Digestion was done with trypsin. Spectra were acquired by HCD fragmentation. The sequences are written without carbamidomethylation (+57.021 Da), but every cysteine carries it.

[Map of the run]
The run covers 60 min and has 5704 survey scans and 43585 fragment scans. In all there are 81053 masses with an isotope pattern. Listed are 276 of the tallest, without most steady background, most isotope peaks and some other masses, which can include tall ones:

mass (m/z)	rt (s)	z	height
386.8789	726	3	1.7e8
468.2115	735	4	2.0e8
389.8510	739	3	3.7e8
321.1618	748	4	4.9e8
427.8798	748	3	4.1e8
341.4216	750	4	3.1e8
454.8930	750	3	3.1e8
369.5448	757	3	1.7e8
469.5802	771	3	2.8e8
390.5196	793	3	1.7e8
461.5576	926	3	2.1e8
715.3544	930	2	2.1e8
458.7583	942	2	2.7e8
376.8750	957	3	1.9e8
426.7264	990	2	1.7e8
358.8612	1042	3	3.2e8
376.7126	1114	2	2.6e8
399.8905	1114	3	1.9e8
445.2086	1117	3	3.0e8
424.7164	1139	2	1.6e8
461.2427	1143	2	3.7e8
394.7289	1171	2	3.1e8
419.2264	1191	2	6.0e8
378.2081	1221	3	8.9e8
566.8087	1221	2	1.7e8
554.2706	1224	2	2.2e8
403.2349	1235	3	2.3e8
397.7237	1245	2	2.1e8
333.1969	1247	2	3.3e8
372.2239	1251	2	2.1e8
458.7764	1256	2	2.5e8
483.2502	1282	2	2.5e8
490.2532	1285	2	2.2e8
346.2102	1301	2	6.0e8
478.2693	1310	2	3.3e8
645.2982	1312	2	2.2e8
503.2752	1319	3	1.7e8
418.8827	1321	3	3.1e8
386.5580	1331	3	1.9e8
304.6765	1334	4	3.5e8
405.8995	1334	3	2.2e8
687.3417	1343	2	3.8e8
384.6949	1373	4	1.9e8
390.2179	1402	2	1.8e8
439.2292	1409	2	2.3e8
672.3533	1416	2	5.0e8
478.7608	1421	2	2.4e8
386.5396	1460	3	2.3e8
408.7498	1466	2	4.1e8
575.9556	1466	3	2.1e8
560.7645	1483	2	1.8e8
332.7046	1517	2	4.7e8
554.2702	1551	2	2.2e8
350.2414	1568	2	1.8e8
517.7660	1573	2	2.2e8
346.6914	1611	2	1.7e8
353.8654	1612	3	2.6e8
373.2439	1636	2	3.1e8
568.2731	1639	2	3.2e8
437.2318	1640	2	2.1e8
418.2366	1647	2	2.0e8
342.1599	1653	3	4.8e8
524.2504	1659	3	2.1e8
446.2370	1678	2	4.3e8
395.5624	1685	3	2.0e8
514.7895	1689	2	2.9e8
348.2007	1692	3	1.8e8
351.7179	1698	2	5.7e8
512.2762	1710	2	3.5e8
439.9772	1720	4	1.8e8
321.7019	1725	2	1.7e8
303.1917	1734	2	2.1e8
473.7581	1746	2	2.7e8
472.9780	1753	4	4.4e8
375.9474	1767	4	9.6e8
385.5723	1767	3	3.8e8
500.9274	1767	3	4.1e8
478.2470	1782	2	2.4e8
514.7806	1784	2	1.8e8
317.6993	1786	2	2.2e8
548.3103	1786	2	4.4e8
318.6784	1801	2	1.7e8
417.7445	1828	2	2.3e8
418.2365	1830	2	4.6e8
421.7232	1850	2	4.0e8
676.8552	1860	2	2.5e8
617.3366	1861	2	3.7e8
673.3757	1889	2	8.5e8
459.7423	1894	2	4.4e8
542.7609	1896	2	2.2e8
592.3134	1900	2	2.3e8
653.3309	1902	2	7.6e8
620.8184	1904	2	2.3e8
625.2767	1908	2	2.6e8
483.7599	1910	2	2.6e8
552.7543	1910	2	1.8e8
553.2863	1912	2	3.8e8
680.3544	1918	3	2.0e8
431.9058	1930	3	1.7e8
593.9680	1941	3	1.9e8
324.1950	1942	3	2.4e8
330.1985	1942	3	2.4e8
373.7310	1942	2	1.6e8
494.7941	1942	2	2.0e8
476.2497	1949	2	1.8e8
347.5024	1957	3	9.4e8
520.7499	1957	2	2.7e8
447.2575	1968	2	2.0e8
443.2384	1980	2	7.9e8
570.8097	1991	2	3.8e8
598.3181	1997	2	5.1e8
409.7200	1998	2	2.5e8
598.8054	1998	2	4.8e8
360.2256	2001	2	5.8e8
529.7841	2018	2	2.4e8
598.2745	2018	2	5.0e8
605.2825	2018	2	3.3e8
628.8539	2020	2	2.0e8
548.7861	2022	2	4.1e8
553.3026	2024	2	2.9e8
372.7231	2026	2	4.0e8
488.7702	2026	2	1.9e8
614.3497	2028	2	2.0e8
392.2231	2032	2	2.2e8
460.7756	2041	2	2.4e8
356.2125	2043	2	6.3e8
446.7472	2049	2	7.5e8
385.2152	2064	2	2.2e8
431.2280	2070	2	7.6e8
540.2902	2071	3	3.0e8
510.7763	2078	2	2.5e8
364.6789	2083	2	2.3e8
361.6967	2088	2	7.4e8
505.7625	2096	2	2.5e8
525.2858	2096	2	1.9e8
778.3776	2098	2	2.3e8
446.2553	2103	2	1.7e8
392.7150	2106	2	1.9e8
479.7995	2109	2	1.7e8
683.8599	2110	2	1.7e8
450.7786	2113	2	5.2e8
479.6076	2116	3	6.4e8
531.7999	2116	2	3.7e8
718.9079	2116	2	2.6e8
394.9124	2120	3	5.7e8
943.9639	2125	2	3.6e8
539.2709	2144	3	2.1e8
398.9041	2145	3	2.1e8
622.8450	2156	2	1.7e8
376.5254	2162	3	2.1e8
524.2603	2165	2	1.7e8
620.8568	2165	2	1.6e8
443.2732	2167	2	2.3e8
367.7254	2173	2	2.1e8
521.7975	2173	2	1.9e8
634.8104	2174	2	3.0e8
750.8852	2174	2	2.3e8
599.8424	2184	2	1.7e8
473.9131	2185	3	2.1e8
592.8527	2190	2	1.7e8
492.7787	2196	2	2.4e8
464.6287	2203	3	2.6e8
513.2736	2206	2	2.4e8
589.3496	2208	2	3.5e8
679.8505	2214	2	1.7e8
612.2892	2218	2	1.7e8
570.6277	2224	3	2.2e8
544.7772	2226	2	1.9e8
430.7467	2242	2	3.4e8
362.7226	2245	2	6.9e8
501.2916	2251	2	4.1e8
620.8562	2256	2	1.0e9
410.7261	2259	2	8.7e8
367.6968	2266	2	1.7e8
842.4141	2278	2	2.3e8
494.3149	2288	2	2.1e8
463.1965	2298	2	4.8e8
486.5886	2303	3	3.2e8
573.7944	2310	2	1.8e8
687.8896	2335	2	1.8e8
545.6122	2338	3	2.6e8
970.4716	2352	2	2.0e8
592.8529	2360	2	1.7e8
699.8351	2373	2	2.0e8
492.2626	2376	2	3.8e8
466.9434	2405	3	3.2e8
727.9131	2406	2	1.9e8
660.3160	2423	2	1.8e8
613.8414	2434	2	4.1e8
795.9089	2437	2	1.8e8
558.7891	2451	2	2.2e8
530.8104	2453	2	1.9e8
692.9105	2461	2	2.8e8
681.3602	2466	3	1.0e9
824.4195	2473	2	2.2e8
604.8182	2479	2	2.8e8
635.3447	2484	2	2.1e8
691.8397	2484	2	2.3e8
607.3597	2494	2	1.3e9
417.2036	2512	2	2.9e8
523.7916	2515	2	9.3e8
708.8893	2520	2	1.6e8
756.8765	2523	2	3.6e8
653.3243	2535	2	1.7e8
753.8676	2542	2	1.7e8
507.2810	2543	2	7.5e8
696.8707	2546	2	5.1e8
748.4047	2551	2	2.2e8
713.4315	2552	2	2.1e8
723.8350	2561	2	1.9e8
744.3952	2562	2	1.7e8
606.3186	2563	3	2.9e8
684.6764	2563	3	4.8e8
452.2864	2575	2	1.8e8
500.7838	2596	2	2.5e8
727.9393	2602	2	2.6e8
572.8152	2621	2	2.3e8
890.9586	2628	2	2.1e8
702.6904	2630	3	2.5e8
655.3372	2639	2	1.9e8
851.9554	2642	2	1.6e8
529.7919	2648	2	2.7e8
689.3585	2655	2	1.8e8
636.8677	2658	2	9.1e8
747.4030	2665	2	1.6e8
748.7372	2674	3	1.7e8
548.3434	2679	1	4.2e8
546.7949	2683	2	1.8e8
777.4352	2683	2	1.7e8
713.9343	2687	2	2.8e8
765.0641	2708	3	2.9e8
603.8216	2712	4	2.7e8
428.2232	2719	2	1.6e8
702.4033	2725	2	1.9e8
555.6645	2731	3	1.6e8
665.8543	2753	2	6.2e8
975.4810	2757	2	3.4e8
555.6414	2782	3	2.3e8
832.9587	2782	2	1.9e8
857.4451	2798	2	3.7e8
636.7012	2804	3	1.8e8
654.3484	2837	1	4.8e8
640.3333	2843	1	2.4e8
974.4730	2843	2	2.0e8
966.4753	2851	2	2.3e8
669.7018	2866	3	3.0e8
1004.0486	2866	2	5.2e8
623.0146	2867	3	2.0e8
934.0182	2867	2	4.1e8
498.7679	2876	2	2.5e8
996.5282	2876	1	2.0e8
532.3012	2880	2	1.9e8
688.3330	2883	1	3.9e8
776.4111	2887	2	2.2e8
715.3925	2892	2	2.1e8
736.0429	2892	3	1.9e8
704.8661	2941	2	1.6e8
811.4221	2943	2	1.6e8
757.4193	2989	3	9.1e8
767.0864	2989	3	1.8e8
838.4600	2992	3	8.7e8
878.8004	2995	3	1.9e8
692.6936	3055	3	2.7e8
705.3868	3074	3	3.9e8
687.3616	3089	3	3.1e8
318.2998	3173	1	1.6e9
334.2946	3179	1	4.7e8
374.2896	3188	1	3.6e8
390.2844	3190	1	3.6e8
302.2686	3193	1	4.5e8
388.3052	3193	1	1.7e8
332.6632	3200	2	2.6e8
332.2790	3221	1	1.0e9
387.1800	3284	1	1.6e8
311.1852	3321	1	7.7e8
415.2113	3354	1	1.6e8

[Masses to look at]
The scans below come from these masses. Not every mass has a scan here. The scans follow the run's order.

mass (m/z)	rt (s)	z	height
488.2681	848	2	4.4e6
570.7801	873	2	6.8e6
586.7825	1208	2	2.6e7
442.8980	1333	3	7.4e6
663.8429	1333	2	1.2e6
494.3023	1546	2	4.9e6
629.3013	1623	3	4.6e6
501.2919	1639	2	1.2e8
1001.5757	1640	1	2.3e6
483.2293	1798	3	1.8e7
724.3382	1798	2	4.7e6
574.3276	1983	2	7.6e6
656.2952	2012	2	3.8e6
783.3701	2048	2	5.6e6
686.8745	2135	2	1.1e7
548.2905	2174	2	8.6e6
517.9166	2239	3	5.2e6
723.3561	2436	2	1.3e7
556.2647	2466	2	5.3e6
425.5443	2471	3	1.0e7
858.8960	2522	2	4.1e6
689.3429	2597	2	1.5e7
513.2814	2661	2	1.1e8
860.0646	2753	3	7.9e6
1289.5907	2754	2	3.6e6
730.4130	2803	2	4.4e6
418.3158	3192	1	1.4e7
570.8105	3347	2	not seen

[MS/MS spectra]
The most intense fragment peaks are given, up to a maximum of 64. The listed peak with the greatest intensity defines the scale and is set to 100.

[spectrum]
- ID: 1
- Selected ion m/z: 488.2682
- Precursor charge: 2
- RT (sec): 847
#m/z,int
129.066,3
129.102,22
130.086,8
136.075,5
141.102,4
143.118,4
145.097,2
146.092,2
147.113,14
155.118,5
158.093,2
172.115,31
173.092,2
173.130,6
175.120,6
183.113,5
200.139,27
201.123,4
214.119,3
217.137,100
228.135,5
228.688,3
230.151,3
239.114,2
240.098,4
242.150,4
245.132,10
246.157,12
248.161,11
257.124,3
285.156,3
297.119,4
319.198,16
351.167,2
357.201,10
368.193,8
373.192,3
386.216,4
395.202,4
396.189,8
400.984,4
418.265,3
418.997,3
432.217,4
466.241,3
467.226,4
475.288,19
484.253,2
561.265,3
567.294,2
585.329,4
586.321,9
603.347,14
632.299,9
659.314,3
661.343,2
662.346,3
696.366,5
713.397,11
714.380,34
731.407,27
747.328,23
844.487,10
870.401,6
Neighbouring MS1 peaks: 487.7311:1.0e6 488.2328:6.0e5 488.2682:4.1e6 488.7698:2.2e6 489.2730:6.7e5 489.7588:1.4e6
Possible sequences:
1. MIQQGVATK (0.99)
Peak assignments: {"y(1)-H2O": 129.102, "y(1)-NH3": 130.086, "int(AT-CO)": 145.097, "y(1)": 147.113, "int(AT)": 173.092, "y(4)-NH3(2+)": 201.123, "a(2)": 217.137, "int(GVA)": 228.135, "y(2)-H2O": 230.151, "int(IQ)": 242.150, "b(2)": 245.132, "y(2)": 248.161, "int(QQ)": 257.124, "int(QGV)": 285.156, "y(3)": 319.198, "y(7)-H2O(2+)": 357.201, "b(3)": 373.192, "y(4)": 418.265, "y(5)": 475.288, "y(6)-NH3": 586.321, "y(6)": 603.347, "y(7)-H2O": 713.397, "y(7)-NH3": 714.380, "y(7)": 731.407, "y(8)": 844.487}

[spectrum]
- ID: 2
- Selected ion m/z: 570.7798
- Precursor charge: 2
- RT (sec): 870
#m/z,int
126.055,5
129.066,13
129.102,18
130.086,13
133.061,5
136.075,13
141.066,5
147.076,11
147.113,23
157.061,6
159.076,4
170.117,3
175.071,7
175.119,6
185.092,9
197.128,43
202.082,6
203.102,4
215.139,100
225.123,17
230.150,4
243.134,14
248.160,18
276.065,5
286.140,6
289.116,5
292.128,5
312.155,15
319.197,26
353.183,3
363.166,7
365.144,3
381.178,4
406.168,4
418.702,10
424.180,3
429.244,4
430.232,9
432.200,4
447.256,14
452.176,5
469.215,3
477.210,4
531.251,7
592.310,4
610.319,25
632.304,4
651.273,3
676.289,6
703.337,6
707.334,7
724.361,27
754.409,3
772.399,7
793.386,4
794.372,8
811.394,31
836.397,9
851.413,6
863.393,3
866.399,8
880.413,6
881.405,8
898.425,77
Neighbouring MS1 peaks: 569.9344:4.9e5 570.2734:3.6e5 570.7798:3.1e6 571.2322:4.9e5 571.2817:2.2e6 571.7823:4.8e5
Possible sequences:
1. ELSSNYQATK (0.99)
Peak assignments: {"y(1)-H2O": 129.102, "y(1)-NH3": 130.086, "Y immonium": 136.075, "int(SS-CO)": 147.076, "y(1)": 147.113, "int(SS-H2O)": 157.061, "int(SS)": 175.071, "int(SN)": 202.082, "a(2)": 215.139, "b(2)-H2O": 225.123, "y(2)-H2O": 230.150, "b(2)": 243.134, "y(2)": 248.160, "int(SSN)": 289.116, "int(YQ)": 292.128, "b(3)-H2O": 312.155, "y(3)": 319.197, "int(YQA)": 363.166, "int(SNY)": 365.144, "y(4)-H2O": 429.244, "y(4)-NH3": 430.232, "y(4)": 447.256, "int(SSNY)": 452.176, "int(NYQA)": 477.210, "y(5)-H2O": 592.310, "y(5)": 610.319, "b(6)-H2O": 676.289, "y(6)-NH3": 707.334, "y(6)": 724.361, "y(7)-H2O": 793.386, "y(7)-NH3": 794.372, "y(7)": 811.394, "y(8)-H2O": 880.413, "y(8)-NH3": 881.405, "y(8)": 898.425}

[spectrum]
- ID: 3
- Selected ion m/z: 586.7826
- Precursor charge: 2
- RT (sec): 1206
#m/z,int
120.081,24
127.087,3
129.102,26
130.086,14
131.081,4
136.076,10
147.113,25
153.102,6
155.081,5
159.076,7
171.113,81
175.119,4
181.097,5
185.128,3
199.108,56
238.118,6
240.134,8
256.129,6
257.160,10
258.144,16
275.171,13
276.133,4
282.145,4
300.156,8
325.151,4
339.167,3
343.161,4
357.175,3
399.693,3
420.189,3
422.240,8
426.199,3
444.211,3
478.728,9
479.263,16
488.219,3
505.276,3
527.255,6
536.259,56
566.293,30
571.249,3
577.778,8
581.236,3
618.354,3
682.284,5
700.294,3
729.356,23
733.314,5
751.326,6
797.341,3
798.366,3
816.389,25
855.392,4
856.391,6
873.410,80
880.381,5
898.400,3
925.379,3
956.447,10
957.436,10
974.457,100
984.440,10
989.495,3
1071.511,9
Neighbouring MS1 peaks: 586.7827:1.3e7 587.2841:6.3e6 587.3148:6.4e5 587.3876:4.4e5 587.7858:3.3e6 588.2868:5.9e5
Possible sequences:
1. TPTGSYSGFQK (0.99)
Peak assignments: {"F immonium": 120.081, "y(1)-H2O": 129.102, "y(1)-NH3": 130.086, "int(TG-CO)": 131.081, "Y immonium": 136.076, "y(1)": 147.113, "int(TG)": 159.076, "a(2)": 171.113, "b(2)-H2O": 181.097, "b(2)": 199.108, "int(PTG-H2O)": 238.118, "int(PTG)": 256.129, "y(2)-H2O": 257.160, "y(2)-NH3": 258.144, "y(2)": 275.171, "int(FQ)": 276.133, "b(3)-H2O": 282.145, "b(3)": 300.156, "b(4)-H2O": 339.167, "int(PTGS)": 343.161, "b(4)": 357.175, "y(7)-H2O(2+)": 399.693, "int(SGFQ)": 420.189, "y(3)": 422.240, "b(5)-H2O": 426.199, "b(5)": 444.211, "y(9)-H2O(2+)": 478.728, "y(4)": 479.263, "y(10)-H2O(2+)": 527.255, "y(10)(2+)": 536.259, "y(5)": 566.293, "parent-H2O(2+)": 577.778, "y(6)": 729.356, "b(8)-H2O": 733.314, "b(8)": 751.326, "y(7)": 816.389, "y(8)-H2O": 855.392, "y(8)-NH3": 856.391, "y(8)": 873.410, "b(9)-H2O": 880.381, "b(9)": 898.400, "y(9)-H2O": 956.447, "y(9)-NH3": 957.436, "y(9)": 974.457, "y(10)": 1071.511}

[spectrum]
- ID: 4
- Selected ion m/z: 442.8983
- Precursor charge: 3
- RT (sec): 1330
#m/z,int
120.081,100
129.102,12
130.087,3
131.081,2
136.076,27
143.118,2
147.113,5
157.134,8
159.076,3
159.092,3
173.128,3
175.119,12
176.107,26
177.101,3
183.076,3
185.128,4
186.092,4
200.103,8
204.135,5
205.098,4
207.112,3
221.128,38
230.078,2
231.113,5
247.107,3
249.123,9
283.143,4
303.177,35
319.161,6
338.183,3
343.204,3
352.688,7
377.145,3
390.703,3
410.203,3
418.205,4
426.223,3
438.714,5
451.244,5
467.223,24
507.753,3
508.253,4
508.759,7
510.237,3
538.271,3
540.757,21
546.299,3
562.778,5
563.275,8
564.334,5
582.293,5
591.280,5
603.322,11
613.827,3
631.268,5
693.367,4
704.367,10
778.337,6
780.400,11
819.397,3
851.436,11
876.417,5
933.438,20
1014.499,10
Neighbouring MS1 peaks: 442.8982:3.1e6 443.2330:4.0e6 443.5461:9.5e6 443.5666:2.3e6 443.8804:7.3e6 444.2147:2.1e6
Possible sequences:
1. IAQYASEFNKR (0.99)
Peak assignments: {"F immonium": 120.081, "Y immonium": 136.076, "a(2)": 157.134, "y(1)": 175.119, "b(2)": 185.128, "y(5)-H2O(2+)": 338.183, "y(6)(2+)": 390.703, "y(7)(2+)": 426.223, "y(8)(2+)": 507.753, "y(8)(2+) 13C": 508.253, "y(9)-H2O(2+)": 562.778, "y(9)-NH3(2+)": 563.275, "y(5)": 693.367, "y(6)": 780.400, "y(7)": 851.436, "y(8)": 1014.499}

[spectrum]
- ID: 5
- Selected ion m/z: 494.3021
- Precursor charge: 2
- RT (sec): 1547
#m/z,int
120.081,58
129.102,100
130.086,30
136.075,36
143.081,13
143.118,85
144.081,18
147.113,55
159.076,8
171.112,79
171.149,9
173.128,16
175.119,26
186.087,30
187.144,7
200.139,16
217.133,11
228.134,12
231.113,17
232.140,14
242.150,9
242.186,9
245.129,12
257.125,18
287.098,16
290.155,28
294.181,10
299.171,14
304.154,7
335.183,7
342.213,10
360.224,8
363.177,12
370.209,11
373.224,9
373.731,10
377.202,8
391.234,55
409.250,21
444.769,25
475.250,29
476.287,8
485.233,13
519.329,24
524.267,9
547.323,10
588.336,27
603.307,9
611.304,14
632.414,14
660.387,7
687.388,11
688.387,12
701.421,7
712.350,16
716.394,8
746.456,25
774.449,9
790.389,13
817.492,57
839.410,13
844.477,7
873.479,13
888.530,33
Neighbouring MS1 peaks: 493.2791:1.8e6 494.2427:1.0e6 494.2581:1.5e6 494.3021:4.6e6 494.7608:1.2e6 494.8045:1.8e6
Possible sequences:
1. VAANIKPFK (0.90)
2. VAANLKPFK (0.05)
I/L variants: identical fragment masses.
Peak assignments (first sequence): {"F immonium": 120.081, "y(1)-H2O": 129.102, "y(1)-NH3": 130.086, "int(AA)": 143.081, "a(2)": 143.118, "y(1)": 147.113, "b(2)": 171.112, "int(AN)": 186.087, "int(NI-CO)": 200.139, "int(PF-CO)": 217.133, "int(NI)": 228.134, "b(3)": 242.150, "int(IK)": 242.186, "int(PF)": 245.129, "int(AAN)": 257.125, "y(2)": 294.181, "int(ANI)": 299.171, "int(AANI)": 370.209, "y(3)-H2O": 373.224, "y(6)(2+)": 373.731, "y(3)": 391.234, "y(7)(2+)": 409.250, "y(8)(2+)": 444.769, "y(4)": 519.329, "y(5)": 632.414, "y(6)": 746.456, "y(7)": 817.492, "y(8)": 888.530}

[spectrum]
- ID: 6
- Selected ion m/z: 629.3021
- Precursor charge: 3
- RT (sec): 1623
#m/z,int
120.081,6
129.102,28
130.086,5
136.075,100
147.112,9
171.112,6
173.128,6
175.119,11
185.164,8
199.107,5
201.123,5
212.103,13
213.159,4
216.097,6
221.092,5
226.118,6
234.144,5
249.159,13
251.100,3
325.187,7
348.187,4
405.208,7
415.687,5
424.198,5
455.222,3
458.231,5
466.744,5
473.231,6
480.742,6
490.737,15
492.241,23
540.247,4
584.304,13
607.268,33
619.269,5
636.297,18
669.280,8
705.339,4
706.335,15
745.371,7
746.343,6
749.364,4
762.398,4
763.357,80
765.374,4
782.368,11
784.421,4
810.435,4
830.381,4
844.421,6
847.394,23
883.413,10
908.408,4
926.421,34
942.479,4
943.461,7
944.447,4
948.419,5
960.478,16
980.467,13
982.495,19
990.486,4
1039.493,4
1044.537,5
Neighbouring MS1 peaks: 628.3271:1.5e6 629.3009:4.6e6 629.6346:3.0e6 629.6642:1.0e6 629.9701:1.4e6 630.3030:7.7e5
Possible sequences:
1. TNKEYPNLYGVDSGNSK (0.99)
Peak assignments: {"y(1)-H2O": 129.102, "y(1)-NH3": 130.086, "Y immonium": 136.075, "y(1)": 147.112, "int(PN)": 212.103, "b(2)": 216.097, "int(YG)": 221.092, "y(2)": 234.144, "int(PNL)": 325.187, "y(3)": 348.187, "y(4)": 405.208, "b(7)-NH3(2+)": 415.687, "b(7)(2+)": 424.198, "b(4)-H2O": 455.222, "b(4)": 473.231, "b(8)(2+)": 480.742, "y(5)": 492.241, "y(6)": 607.268, "b(5)-NH3": 619.269, "b(5)": 636.297, "y(7)": 706.335, "y(8)": 763.357, "b(7)": 847.394, "y(9)-H2O": 908.408, "y(9)": 926.421, "b(8)": 960.478}

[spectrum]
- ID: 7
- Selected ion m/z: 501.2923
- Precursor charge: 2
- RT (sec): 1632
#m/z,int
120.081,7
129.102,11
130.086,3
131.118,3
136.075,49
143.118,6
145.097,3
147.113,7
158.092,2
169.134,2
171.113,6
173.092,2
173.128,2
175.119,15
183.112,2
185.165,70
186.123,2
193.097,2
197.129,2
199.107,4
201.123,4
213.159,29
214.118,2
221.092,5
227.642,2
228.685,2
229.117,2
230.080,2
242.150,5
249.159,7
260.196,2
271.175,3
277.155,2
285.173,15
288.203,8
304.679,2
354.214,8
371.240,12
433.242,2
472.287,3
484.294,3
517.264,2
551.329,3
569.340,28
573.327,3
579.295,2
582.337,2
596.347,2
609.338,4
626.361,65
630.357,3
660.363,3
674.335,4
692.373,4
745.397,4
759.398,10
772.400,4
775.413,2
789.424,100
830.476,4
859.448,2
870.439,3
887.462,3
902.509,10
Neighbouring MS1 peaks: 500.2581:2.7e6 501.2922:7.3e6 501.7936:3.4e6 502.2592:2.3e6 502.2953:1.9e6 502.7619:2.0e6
Possible sequences:
1. VLYGPTPVR (0.99)
Peak assignments: {"Y immonium": 136.075, "y(1)-NH3": 158.092, "int(PV-CO)": 169.134, "int(PT-CO)": 171.113, "y(1)": 175.119, "a(2)": 185.165, "int(YG-CO)": 193.097, "int(PV)": 197.129, "int(PT)": 199.107, "b(2)": 213.159, "int(YG)": 221.092, "y(4)-H2O(2+)": 227.642, "int(LY-CO)": 249.159, "int(LY)": 277.155, "y(5)(2+)": 285.173, "y(6)-H2O(2+)": 304.679, "y(3)-NH3": 354.214, "y(3)": 371.240, "b(4)": 433.242, "y(4)": 472.287, "y(5)-H2O": 551.329, "y(5)": 569.340, "y(6)-NH3": 609.338, "y(6)": 626.361, "y(7)-NH3": 772.400, "y(7)": 789.424, "y(8)": 902.509}

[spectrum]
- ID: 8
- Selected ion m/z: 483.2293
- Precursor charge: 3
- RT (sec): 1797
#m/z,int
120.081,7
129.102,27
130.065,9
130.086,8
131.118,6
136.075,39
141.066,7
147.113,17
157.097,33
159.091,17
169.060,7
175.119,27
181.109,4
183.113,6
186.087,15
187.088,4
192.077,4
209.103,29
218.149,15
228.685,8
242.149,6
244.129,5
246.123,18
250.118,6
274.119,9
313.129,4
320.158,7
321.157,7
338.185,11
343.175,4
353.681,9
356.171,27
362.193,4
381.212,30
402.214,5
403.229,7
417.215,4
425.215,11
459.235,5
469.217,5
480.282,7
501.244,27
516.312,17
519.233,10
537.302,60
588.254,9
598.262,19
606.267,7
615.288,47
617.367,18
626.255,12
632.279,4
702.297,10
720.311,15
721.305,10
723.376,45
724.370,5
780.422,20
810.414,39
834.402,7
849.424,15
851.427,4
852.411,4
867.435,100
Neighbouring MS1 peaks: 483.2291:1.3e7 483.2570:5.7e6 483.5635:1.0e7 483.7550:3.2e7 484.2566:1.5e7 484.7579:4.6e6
Possible sequences:
1. AHFYSNINYYR (0.99)
Peak assignments: {"F immonium": 120.081, "Y immonium": 136.075, "y(1)": 175.119, "a(2)": 181.109, "b(2)": 209.103, "y(2)-NH3": 321.157, "y(2)": 338.185, "b(3)": 356.171, "y(3)": 501.244, "b(4)": 519.233, "b(5)-H2O": 588.254, "y(4)-NH3": 598.262, "b(5)": 606.267, "y(4)": 615.288, "b(6)-H2O": 702.297, "b(6)": 720.311}

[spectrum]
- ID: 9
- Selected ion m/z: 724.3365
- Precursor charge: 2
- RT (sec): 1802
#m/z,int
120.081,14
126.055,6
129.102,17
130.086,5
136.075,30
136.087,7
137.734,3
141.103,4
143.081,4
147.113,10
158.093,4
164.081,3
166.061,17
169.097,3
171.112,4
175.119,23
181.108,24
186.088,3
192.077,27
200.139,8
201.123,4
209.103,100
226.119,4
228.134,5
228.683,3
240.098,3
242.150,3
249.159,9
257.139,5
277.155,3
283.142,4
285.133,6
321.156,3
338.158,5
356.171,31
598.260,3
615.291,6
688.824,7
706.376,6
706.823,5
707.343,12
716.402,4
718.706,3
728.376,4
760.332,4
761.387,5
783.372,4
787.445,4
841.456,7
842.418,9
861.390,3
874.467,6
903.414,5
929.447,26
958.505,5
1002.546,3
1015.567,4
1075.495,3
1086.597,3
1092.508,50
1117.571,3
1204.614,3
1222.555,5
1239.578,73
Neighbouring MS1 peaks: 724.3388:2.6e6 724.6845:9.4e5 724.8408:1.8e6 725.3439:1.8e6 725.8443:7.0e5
Same neutral mass as scan 8, in a different charge state and at about the same time. The peaks in common include scan 8's b(2), b(3), y(1) and y(4).
Possible sequences:
1. AHFYSNINYYR (0.90)
Peak assignments: {"F immonium": 120.081, "Y immonium": 136.075, "y(1)-NH3": 158.093, "y(1)": 175.119, "a(2)": 181.108, "int(NI-CO)": 200.139, "b(2)": 209.103, "int(NI)": 228.134, "int(HF-CO)": 257.139, "int(HF)": 285.133, "y(2)-NH3": 321.156, "b(3)-H2O": 338.158, "b(3)": 356.171, "y(4)-NH3": 598.260, "y(4)": 615.291, "y(10)(2+)": 688.824, "y(5)": 728.376, "y(6)": 842.418, "y(7)": 929.447, "y(8)": 1092.508, "y(9)-NH3": 1222.555, "y(9)": 1239.578}

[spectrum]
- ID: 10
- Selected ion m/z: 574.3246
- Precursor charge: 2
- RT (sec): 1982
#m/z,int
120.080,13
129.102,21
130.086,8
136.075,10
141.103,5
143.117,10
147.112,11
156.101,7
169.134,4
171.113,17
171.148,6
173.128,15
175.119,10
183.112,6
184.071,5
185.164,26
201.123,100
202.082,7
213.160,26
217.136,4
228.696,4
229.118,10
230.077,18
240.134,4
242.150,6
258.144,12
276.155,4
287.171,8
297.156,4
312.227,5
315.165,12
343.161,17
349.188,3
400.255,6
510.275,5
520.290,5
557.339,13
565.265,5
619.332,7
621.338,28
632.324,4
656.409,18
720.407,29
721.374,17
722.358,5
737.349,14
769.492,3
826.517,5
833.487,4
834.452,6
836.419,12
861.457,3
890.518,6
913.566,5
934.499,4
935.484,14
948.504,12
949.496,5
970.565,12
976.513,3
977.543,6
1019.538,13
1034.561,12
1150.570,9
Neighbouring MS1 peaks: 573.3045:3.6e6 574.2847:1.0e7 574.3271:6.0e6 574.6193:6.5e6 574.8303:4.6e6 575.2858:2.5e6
Possible sequences:
1. VLVVSSVDMAK (0.95)
Peak assignments: {"y(1)-H2O": 129.102, "y(1)-NH3": 130.086, "y(1)": 147.112, "a(2)": 185.164, "y(2)-NH3": 201.123, "b(2)": 213.160, "b(3)": 312.227, "y(3)": 349.188, "y(7)": 737.349, "y(8)": 836.419, "y(9)": 935.484}

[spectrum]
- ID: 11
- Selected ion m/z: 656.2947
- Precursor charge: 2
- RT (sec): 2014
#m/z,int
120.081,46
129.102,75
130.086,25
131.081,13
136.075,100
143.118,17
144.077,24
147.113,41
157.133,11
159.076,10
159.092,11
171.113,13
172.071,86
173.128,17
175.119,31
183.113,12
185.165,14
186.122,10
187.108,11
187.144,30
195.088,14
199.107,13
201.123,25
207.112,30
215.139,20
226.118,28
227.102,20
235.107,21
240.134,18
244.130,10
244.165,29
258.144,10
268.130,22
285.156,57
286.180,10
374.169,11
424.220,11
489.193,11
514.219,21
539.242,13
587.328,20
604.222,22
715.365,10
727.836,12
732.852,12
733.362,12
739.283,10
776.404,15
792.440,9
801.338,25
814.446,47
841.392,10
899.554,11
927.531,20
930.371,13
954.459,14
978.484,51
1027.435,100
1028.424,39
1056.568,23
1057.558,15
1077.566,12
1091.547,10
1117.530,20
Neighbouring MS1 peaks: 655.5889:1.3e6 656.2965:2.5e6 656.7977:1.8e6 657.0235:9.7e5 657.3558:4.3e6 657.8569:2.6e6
Possible sequences:
1. NGLPEFDDYNK (0.95)
Peak assignments: {"F immonium": 120.081, "y(1)-H2O": 129.102, "y(1)-NH3": 130.086, "Y immonium": 136.075, "a(2)": 144.077, "y(1)": 147.113, "b(2)": 172.071, "y(2)-NH3": 244.130, "b(3)-NH3": 268.130, "b(3)": 285.156, "int(PEF)": 374.169, "y(3)": 424.220, "y(8)(2+)": 514.219, "y(4)": 539.242, "int(PEFDD)": 604.222, "y(6)": 801.338, "y(7)": 930.371, "y(8)": 1027.435}

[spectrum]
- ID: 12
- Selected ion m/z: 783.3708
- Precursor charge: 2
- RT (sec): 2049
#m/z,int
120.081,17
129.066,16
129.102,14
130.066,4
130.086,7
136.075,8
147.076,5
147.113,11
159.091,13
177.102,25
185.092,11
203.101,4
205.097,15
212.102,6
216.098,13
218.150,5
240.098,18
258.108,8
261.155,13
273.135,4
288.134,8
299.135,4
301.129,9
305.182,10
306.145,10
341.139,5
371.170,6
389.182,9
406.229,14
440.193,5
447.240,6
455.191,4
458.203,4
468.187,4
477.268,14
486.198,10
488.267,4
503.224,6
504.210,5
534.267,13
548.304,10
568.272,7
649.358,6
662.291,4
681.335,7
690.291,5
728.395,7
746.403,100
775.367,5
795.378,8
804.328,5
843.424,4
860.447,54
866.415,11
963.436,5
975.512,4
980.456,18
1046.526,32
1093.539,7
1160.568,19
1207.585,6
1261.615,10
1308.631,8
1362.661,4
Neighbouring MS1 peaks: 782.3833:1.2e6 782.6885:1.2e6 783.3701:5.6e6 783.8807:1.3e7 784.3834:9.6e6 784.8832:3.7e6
Possible sequences:
1. EQTNLNANFSWNK (0.99)
Peak assignments: {"F immonium": 120.081, "y(1)-H2O": 129.102, "y(1)-NH3": 130.086, "y(1)": 147.113, "W immonium": 159.091, "b(2)-H2O": 240.098, "b(2)": 258.108, "y(2)": 261.155, "b(4)-H2O": 455.191, "y(4)": 534.267, "b(5)-H2O": 568.272, "y(5)": 681.335, "y(6)": 795.378, "y(7)": 866.415, "y(8)-NH3": 963.436, "y(8)": 980.456, "y(9)": 1093.539, "y(10)": 1207.585, "y(11)": 1308.631}

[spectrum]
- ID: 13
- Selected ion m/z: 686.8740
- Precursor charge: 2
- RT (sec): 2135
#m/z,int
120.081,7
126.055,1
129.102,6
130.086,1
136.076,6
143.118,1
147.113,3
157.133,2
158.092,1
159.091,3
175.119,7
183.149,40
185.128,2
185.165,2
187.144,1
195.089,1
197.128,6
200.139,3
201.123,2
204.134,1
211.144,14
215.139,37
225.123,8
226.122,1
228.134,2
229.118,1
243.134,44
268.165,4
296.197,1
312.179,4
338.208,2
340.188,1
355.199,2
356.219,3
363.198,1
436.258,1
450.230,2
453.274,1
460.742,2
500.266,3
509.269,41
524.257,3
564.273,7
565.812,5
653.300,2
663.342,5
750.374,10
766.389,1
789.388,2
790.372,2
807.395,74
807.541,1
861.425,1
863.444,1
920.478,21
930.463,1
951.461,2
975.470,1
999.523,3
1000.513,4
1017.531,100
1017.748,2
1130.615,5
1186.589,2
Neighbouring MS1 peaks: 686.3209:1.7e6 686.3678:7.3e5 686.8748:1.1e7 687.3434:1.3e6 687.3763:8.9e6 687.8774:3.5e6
Possible sequences:
1. ELLPIGSVNSSTR (0.99)
Peak assignments: {"y(1)-NH3": 158.092, "y(1)": 175.119, "int(LP-CO)": 183.149, "int(LP)": 211.144, "a(2)": 215.139, "b(2)-H2O": 225.123, "b(2)": 243.134, "int(PIG)": 268.165, "b(3)-H2O": 338.208, "int(PIGS)": 355.199, "b(3)": 356.219, "y(3)": 363.198, "y(4)": 450.230, "b(4)": 453.274, "y(9)(2+)": 460.742, "y(10)-H2O(2+)": 500.266, "y(10)(2+)": 509.269, "y(5)": 564.273, "y(11)(2+)": 565.812, "y(6)": 663.342, "y(7)": 750.374, "y(8)-H2O": 789.388, "y(8)-NH3": 790.372, "y(8)": 807.395, "y(9)": 920.478, "y(10)-H2O": 999.523, "y(10)-NH3": 1000.513, "y(10)": 1017.531, "y(11)": 1130.615}

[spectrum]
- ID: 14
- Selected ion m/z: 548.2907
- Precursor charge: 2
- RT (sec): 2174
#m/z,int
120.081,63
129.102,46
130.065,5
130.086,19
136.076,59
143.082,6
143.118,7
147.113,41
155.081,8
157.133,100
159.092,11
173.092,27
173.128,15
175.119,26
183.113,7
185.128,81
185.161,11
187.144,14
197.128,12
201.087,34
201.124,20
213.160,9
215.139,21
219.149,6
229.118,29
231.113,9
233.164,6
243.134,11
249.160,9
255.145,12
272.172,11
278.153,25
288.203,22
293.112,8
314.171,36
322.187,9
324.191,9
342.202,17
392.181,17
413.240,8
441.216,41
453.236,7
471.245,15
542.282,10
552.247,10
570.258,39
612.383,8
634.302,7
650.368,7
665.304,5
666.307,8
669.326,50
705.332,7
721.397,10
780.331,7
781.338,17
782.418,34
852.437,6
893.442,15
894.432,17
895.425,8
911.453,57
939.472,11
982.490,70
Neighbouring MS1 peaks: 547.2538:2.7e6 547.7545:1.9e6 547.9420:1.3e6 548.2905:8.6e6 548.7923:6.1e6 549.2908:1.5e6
Possible sequences:
1. IAEIVEYMK (0.99)
Peak assignments: {"y(1)-H2O": 129.102, "y(1)-NH3": 130.086, "Y immonium": 136.076, "y(1)": 147.113, "a(2)": 157.133, "int(AE-CO)": 173.092, "b(2)": 185.128, "int(AE)": 201.087, "int(VE-CO)": 201.124, "int(IV)": 213.160, "int(EI-CO)": 215.139, "int(VE)": 229.118, "int(EI)": 243.134, "y(2)": 278.153, "int(EY)": 293.112, "b(3)": 314.171, "int(EIV-H2O)": 324.191, "int(EIV)": 342.202, "int(VEY)": 392.181, "int(AEIV)": 413.240, "y(3)": 441.216, "int(EIVE)": 471.245, "y(4)-H2O": 552.247, "y(4)": 570.258, "y(5)": 669.326, "y(6)": 782.418, "y(7)-H2O": 893.442, "y(7)-NH3": 894.432, "y(7)": 911.453, "y(8)": 982.490}

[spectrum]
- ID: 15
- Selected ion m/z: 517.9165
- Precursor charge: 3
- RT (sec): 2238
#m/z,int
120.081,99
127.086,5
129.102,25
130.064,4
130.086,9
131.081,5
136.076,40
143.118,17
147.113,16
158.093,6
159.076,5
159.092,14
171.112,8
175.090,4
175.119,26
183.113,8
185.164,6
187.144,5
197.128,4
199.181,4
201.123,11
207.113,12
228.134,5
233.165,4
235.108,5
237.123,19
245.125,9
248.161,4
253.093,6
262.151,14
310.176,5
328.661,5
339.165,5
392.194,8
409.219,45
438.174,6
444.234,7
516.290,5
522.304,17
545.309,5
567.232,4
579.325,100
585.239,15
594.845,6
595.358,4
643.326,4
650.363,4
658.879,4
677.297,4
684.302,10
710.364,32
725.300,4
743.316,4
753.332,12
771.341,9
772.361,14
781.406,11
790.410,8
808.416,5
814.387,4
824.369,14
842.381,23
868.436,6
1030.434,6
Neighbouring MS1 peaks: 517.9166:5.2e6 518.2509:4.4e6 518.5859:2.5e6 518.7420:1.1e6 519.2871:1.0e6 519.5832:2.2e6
Possible sequences:
1. FGQHDVSAMGLFSR (0.99)
Peak assignments: {"F immonium": 120.081, "int(SA-CO)": 131.081, "int(GL-CO)": 143.118, "y(1)-NH3": 158.093, "int(SA)": 159.076, "int(GL)": 171.112, "y(1)": 175.119, "int(FS-CO)": 207.113, "int(FS)": 235.108, "y(2)-NH3": 245.125, "int(HD)": 253.093, "y(2)": 262.151, "y(3)-NH3": 392.194, "y(3)": 409.219, "int(GQHD)": 438.174, "y(4)": 522.304, "b(5)-H2O": 567.232, "y(5)": 579.325, "b(5)": 585.239, "y(6)": 710.364, "b(7)-H2O": 753.332, "b(7)": 771.341, "y(7)": 781.406, "a(8)": 814.387, "b(8)-H2O": 824.369, "b(8)": 842.381, "y(8)": 868.436, "b(10)": 1030.434}

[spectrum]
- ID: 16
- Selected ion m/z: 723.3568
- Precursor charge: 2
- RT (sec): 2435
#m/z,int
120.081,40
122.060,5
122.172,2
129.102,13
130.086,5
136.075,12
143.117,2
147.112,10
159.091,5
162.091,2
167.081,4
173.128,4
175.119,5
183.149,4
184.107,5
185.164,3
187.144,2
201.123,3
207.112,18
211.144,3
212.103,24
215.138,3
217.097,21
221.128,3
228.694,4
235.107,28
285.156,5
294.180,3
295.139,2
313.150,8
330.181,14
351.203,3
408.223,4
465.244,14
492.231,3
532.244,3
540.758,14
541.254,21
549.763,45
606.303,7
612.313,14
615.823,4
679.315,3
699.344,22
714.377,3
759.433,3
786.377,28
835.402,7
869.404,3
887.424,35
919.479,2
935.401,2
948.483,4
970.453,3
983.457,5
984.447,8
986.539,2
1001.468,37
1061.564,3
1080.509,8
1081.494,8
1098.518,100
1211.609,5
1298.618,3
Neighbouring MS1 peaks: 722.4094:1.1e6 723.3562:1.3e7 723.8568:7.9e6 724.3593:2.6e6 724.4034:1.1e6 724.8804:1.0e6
Possible sequences:
1. FSLPNTSSFGGGFK (0.70)
2. FSIPNTSSFGGGFK (0.25)
I/L variants: identical fragment masses.
Peak assignments (first sequence): {"F immonium": 120.081, "y(1)-H2O": 129.102, "y(1)-NH3": 130.086, "y(1)": 147.112, "int(SL-CO)": 173.128, "int(LP-CO)": 183.149, "int(PN-CO)": 184.107, "int(SL)": 201.123, "a(2)": 207.112, "int(LP)": 211.144, "int(PN)": 212.103, "b(2)-H2O": 217.097, "b(2)": 235.107, "y(2)": 294.180, "int(PNT-H2O)": 295.139, "int(PNT)": 313.150, "b(3)-H2O": 330.181, "y(3)": 351.203, "y(4)": 408.223, "y(5)": 465.244, "y(10)-H2O(2+)": 492.231, "y(11)-H2O(2+)": 540.758, "y(11)-NH3(2+)": 541.254, "y(11)(2+)": 549.763, "y(12)(2+)": 606.303, "y(6)": 612.313, "y(7)": 699.344, "y(8)": 786.377, "y(9)": 887.424, "y(10)-H2O": 983.457, "y(10)-NH3": 984.447, "y(10)": 1001.468, "y(11)-H2O": 1080.509, "y(11)-NH3": 1081.494, "y(11)": 1098.518, "y(12)": 1211.609}

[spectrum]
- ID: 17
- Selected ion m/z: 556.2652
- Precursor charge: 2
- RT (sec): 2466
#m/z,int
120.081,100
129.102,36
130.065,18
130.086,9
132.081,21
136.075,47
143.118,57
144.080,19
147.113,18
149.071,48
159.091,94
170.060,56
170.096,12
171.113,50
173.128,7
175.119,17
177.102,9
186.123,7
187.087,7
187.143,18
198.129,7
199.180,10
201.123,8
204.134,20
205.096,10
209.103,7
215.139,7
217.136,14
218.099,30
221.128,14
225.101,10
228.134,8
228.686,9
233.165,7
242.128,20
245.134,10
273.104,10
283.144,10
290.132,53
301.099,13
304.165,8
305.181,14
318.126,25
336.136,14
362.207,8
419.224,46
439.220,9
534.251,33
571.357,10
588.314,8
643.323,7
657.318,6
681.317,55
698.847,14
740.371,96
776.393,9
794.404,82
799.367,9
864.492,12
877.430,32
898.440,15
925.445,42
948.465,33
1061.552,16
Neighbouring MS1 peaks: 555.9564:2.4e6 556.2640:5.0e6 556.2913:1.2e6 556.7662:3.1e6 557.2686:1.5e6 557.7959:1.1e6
Possible sequences:
1. WMLFDGGTGK (0.99)
Peak assignments: {"F immonium": 120.081, "y(1)-H2O": 129.102, "y(1)-NH3": 130.086, "y(1)": 147.113, "W immonium": 159.091, "y(2)-H2O": 186.123, "y(2)": 204.134, "a(2)": 290.132, "y(3)": 305.181, "b(2)": 318.126, "y(4)": 362.207, "y(5)": 419.224, "y(6)": 534.251, "y(7)": 681.317, "y(8)-H2O": 776.393, "y(8)": 794.404, "y(9)": 925.445}
Probable second peptide in the scan: VAVGFMLAHPYGFTR, charge 3, m/z 555.96; its peaks: b(2) 171.113, y(1) 175.119, y(5) 643.323, y(6) 740.371, y(7) 877.430, y(8) 948.465, y(9) 1061.552

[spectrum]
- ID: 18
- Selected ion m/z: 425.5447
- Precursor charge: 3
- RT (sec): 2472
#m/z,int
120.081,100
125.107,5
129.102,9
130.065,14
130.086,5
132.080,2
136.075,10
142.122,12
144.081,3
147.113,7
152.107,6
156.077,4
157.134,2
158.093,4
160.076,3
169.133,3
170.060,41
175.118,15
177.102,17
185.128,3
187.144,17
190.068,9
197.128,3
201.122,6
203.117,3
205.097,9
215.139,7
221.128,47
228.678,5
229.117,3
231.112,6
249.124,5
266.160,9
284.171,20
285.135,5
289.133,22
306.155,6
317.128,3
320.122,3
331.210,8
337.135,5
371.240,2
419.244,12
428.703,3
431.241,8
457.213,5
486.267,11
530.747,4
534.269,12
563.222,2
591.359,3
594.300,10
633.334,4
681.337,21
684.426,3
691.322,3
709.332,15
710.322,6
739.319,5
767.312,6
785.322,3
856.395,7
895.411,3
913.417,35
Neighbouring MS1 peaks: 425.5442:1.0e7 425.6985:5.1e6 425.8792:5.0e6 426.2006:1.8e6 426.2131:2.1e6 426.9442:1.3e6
Possible sequences:
1. LTFGFDYFHK (0.99)
Peak assignments: {"F immonium": 120.081, "y(1)-H2O": 129.102, "y(1)-NH3": 130.086, "Y immonium": 136.075, "y(1)": 147.113, "int(FG-CO)": 177.102, "a(2)": 187.144, "b(2)-H2O": 197.128, "int(FG)": 205.097, "b(2)": 215.139, "int(TF-CO)": 221.128, "int(TF-H2O)": 231.112, "int(TF)": 249.124, "y(2)-H2O": 266.160, "y(2)": 284.171, "int(FH)": 285.135, "int(GFD)": 320.122, "y(6)(2+)": 428.703, "y(3)": 431.241, "y(7)(2+)": 457.213, "y(8)(2+)": 530.747, "int(DYFH)": 563.222, "y(4)": 594.300, "y(5)-H2O": 691.322, "y(5)": 709.332, "y(6)": 856.395, "y(7)-H2O": 895.411, "y(7)": 913.417}

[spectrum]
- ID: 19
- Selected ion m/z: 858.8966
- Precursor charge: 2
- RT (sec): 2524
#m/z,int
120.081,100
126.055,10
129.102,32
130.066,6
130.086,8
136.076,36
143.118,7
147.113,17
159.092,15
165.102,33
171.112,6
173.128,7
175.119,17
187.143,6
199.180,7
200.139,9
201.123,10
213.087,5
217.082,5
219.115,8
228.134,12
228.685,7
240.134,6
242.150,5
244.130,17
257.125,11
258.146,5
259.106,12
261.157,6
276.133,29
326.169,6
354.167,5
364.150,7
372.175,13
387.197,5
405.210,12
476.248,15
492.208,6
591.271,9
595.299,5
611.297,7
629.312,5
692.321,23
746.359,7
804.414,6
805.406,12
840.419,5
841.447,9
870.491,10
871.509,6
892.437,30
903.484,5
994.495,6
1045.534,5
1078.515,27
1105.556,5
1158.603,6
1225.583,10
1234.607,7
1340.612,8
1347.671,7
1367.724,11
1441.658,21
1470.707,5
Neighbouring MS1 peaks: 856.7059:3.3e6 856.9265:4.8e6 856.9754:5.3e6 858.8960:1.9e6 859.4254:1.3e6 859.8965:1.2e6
Possible sequences:
1. FQTDFWAITDSGSNK (0.99)
Peak assignments: {"F immonium": 120.081, "y(1)-H2O": 129.102, "y(1)-NH3": 130.086, "y(1)": 147.113, "W immonium": 159.092, "int(TD)": 217.082, "y(2)-NH3": 244.130, "b(2)-NH3": 259.106, "y(2)": 261.157, "b(2)": 276.133, "int(TDF)": 364.150, "y(4)-H2O": 387.197, "y(4)": 405.210, "b(4)": 492.208, "y(9)": 892.437, "y(10)": 1078.515, "y(11)": 1225.583, "y(12)": 1340.612, "y(13)": 1441.658}

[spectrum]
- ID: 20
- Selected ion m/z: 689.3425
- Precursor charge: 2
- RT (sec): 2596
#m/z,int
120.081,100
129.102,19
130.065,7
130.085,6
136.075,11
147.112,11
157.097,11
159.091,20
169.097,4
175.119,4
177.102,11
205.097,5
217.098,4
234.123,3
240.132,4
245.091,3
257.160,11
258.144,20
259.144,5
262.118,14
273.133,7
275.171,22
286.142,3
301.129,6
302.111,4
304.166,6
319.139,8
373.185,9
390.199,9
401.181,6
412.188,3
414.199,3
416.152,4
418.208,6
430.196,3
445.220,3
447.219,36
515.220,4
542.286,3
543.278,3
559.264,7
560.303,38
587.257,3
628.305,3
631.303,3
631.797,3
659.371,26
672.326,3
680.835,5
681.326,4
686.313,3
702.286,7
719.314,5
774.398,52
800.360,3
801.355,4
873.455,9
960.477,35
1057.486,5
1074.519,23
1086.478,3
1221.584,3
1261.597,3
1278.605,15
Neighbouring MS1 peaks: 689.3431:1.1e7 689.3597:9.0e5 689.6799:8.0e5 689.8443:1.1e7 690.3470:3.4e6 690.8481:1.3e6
Possible sequences:
1. VGFNWDVLGN(deam)QK (0.99)
Peak assignments: {"F immonium": 120.081, "a(2)": 129.102, "y(1)-NH3": 130.085, "y(1)": 147.112, "b(2)": 157.097, "W immonium": 159.091, "int(GF-CO)": 177.102, "int(GF)": 205.097, "int(FN-CO)": 234.123, "y(2)-H2O": 257.160, "y(2)-NH3": 258.144, "int(FN)": 262.118, "int(NW-CO)": 273.133, "y(2)": 275.171, "int(LGN(deam))": 286.142, "int(NW)": 301.129, "int(WD)": 302.111, "b(3)": 304.166, "int(GFN)": 319.139, "y(3)": 390.199, "b(4)-NH3": 401.181, "int(LGN(deam)Q)": 414.199, "b(4)": 418.208, "y(4)-NH3": 430.196, "y(4)": 447.219, "int(NWDV)": 515.220, "y(5)-NH3": 543.278, "y(5)": 560.303, "b(5)-NH3": 587.257, "y(6)": 659.371, "parent-NH3(2+)": 680.835, "b(6)-NH3": 702.286, "b(6)": 719.314, "y(7)": 774.398, "b(7)-NH3": 801.355, "y(8)": 960.477, "y(9)-NH3": 1057.486, "y(9)": 1074.519, "b(10)-NH3": 1086.478, "y(10)": 1221.584, "y(11)": 1278.605}

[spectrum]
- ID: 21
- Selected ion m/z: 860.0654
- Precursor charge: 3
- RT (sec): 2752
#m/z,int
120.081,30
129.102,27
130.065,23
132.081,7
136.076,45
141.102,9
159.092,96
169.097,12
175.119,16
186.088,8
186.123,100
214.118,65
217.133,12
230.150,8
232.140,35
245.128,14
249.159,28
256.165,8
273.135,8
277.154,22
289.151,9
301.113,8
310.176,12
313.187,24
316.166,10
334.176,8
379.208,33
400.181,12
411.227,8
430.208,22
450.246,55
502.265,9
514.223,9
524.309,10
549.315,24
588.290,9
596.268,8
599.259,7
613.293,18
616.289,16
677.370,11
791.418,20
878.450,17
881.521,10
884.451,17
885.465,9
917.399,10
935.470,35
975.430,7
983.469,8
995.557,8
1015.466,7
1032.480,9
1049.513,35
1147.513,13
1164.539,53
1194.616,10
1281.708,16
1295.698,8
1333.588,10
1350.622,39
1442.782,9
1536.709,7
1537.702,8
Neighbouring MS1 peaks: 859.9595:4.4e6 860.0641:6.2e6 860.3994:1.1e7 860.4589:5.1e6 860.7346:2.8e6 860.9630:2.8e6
Possible sequences:
1. NVVDGQPFANWWDNGSNQVAFGR (0.99)
Peak assignments: {"F immonium": 120.081, "W immonium": 159.092, "y(1)": 175.119, "int(GQ)": 186.088, "a(2)": 186.123, "b(2)": 214.118, "int(PF-CO)": 217.133, "y(2)": 232.140, "int(PF)": 245.128, "int(DGQ)": 301.113, "b(3)": 313.187, "int(PFA)": 316.166, "y(3)": 379.208, "int(VDGQ)": 400.181, "int(GQPF)": 430.208, "y(4)": 450.246, "y(5)": 549.315, "b(6)-NH3": 596.268, "b(6)": 613.293, "int(PFANW)": 616.289, "y(6)": 677.370, "y(7)": 791.418, "y(8)": 878.450, "y(9)": 935.470, "y(10)-NH3": 1032.480, "y(10)": 1049.513, "y(11)-NH3": 1147.513, "y(11)": 1164.539, "y(12)-NH3": 1333.588, "y(12)": 1350.622, "y(13)": 1536.709, "y(13) 13C": 1537.702}

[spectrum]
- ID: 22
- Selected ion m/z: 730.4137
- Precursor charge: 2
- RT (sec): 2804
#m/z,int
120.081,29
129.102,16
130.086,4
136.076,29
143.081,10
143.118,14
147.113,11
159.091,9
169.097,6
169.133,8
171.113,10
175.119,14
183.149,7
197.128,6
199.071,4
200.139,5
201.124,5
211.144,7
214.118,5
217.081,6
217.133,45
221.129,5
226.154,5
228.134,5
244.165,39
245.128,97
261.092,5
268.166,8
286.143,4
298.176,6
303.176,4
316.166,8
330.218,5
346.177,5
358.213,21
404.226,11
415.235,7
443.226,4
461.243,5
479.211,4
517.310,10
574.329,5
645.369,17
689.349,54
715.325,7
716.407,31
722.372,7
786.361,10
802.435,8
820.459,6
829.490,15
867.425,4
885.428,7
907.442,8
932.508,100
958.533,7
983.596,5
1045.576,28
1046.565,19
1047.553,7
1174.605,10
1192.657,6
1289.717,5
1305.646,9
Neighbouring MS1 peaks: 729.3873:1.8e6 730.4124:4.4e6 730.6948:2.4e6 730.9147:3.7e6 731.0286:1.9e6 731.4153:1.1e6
Possible sequences:
1. VAPFIPLSYLDPK (0.99)
Peak assignments: {"F immonium": 120.081, "y(1)-H2O": 129.102, "y(1)-NH3": 130.086, "Y immonium": 136.076, "a(2)": 143.118, "y(1)": 147.113, "b(2)": 171.113, "y(2)-H2O": 226.154, "y(2)": 244.165, "b(3)": 268.166, "int(PLS)": 298.176, "int(APF)": 316.166, "int(PFI)": 358.213, "b(4)": 415.235, "int(PLSY)": 461.243, "int(SYLD)": 479.211, "int(PLSYLD)": 689.349, "y(6)": 722.372, "y(8)": 932.508, "y(10)": 1192.657, "y(11)": 1289.717}

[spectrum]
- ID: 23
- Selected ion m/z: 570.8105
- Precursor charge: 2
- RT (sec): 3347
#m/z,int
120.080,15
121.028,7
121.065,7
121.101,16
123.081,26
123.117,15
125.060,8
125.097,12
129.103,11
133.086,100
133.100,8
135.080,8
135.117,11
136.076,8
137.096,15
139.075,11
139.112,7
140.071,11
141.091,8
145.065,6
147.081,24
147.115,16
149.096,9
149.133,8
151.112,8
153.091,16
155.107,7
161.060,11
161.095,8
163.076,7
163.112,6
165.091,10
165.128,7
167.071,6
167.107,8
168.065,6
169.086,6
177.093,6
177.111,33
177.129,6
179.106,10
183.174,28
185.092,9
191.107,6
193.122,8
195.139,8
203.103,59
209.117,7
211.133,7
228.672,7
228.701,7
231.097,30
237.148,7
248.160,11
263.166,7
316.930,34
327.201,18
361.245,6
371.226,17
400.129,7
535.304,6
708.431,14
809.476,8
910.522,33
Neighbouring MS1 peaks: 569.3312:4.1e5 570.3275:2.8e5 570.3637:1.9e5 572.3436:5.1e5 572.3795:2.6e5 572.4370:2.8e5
Possible sequences:
1. TETTSFLITK (0.99)
Peak assignments: {"F immonium": 120.080, "y(1)-H2O": 129.103, "y(1)": 147.115, "a(2)": 203.103, "b(2)": 231.097, "y(2)": 248.160, "y(3)": 361.245, "y(6)": 708.431, "y(7)": 809.476, "y(8)": 910.522}

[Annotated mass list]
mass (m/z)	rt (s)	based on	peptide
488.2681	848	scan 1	MIQQGVATK
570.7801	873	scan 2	ELSSNYQATK
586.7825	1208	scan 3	TPTGSYSGFQK
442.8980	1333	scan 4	IAQYASEFNKR
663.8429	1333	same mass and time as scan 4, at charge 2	IAQYASEFNKR
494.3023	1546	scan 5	VAANIKPFK
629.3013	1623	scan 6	TNKEYPNLYGVDSGNSK
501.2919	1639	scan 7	VLYGPTPVR
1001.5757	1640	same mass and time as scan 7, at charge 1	VLYGPTPVR
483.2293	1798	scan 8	AHFYSNINYYR
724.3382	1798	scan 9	AHFYSNINYYR
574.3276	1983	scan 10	VLVVSSVDMAK
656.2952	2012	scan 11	NGLPEFDDYNK
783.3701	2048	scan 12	EQTNLNANFSWNK
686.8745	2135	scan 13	ELLPIGSVNSSTR
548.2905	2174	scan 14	IAEIVEYMK
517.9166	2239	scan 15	FGQHDVSAMGLFSR
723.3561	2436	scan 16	FSLPNTSSFGGGFK (I or L uncertain)
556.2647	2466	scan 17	WMLFDGGTGK
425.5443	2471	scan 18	LTFGFDYFHK
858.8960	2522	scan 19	FQTDFWAITDSGSNK
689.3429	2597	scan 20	VGFNWDVLGN(deam)QK
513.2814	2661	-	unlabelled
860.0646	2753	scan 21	NVVDGQPFANWWDNGSNQVAFGR
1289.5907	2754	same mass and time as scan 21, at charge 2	NVVDGQPFANWWDNGSNQVAFGR
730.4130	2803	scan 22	VAPFIPLSYLDPK
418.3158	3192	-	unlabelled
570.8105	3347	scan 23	TETTSFLITK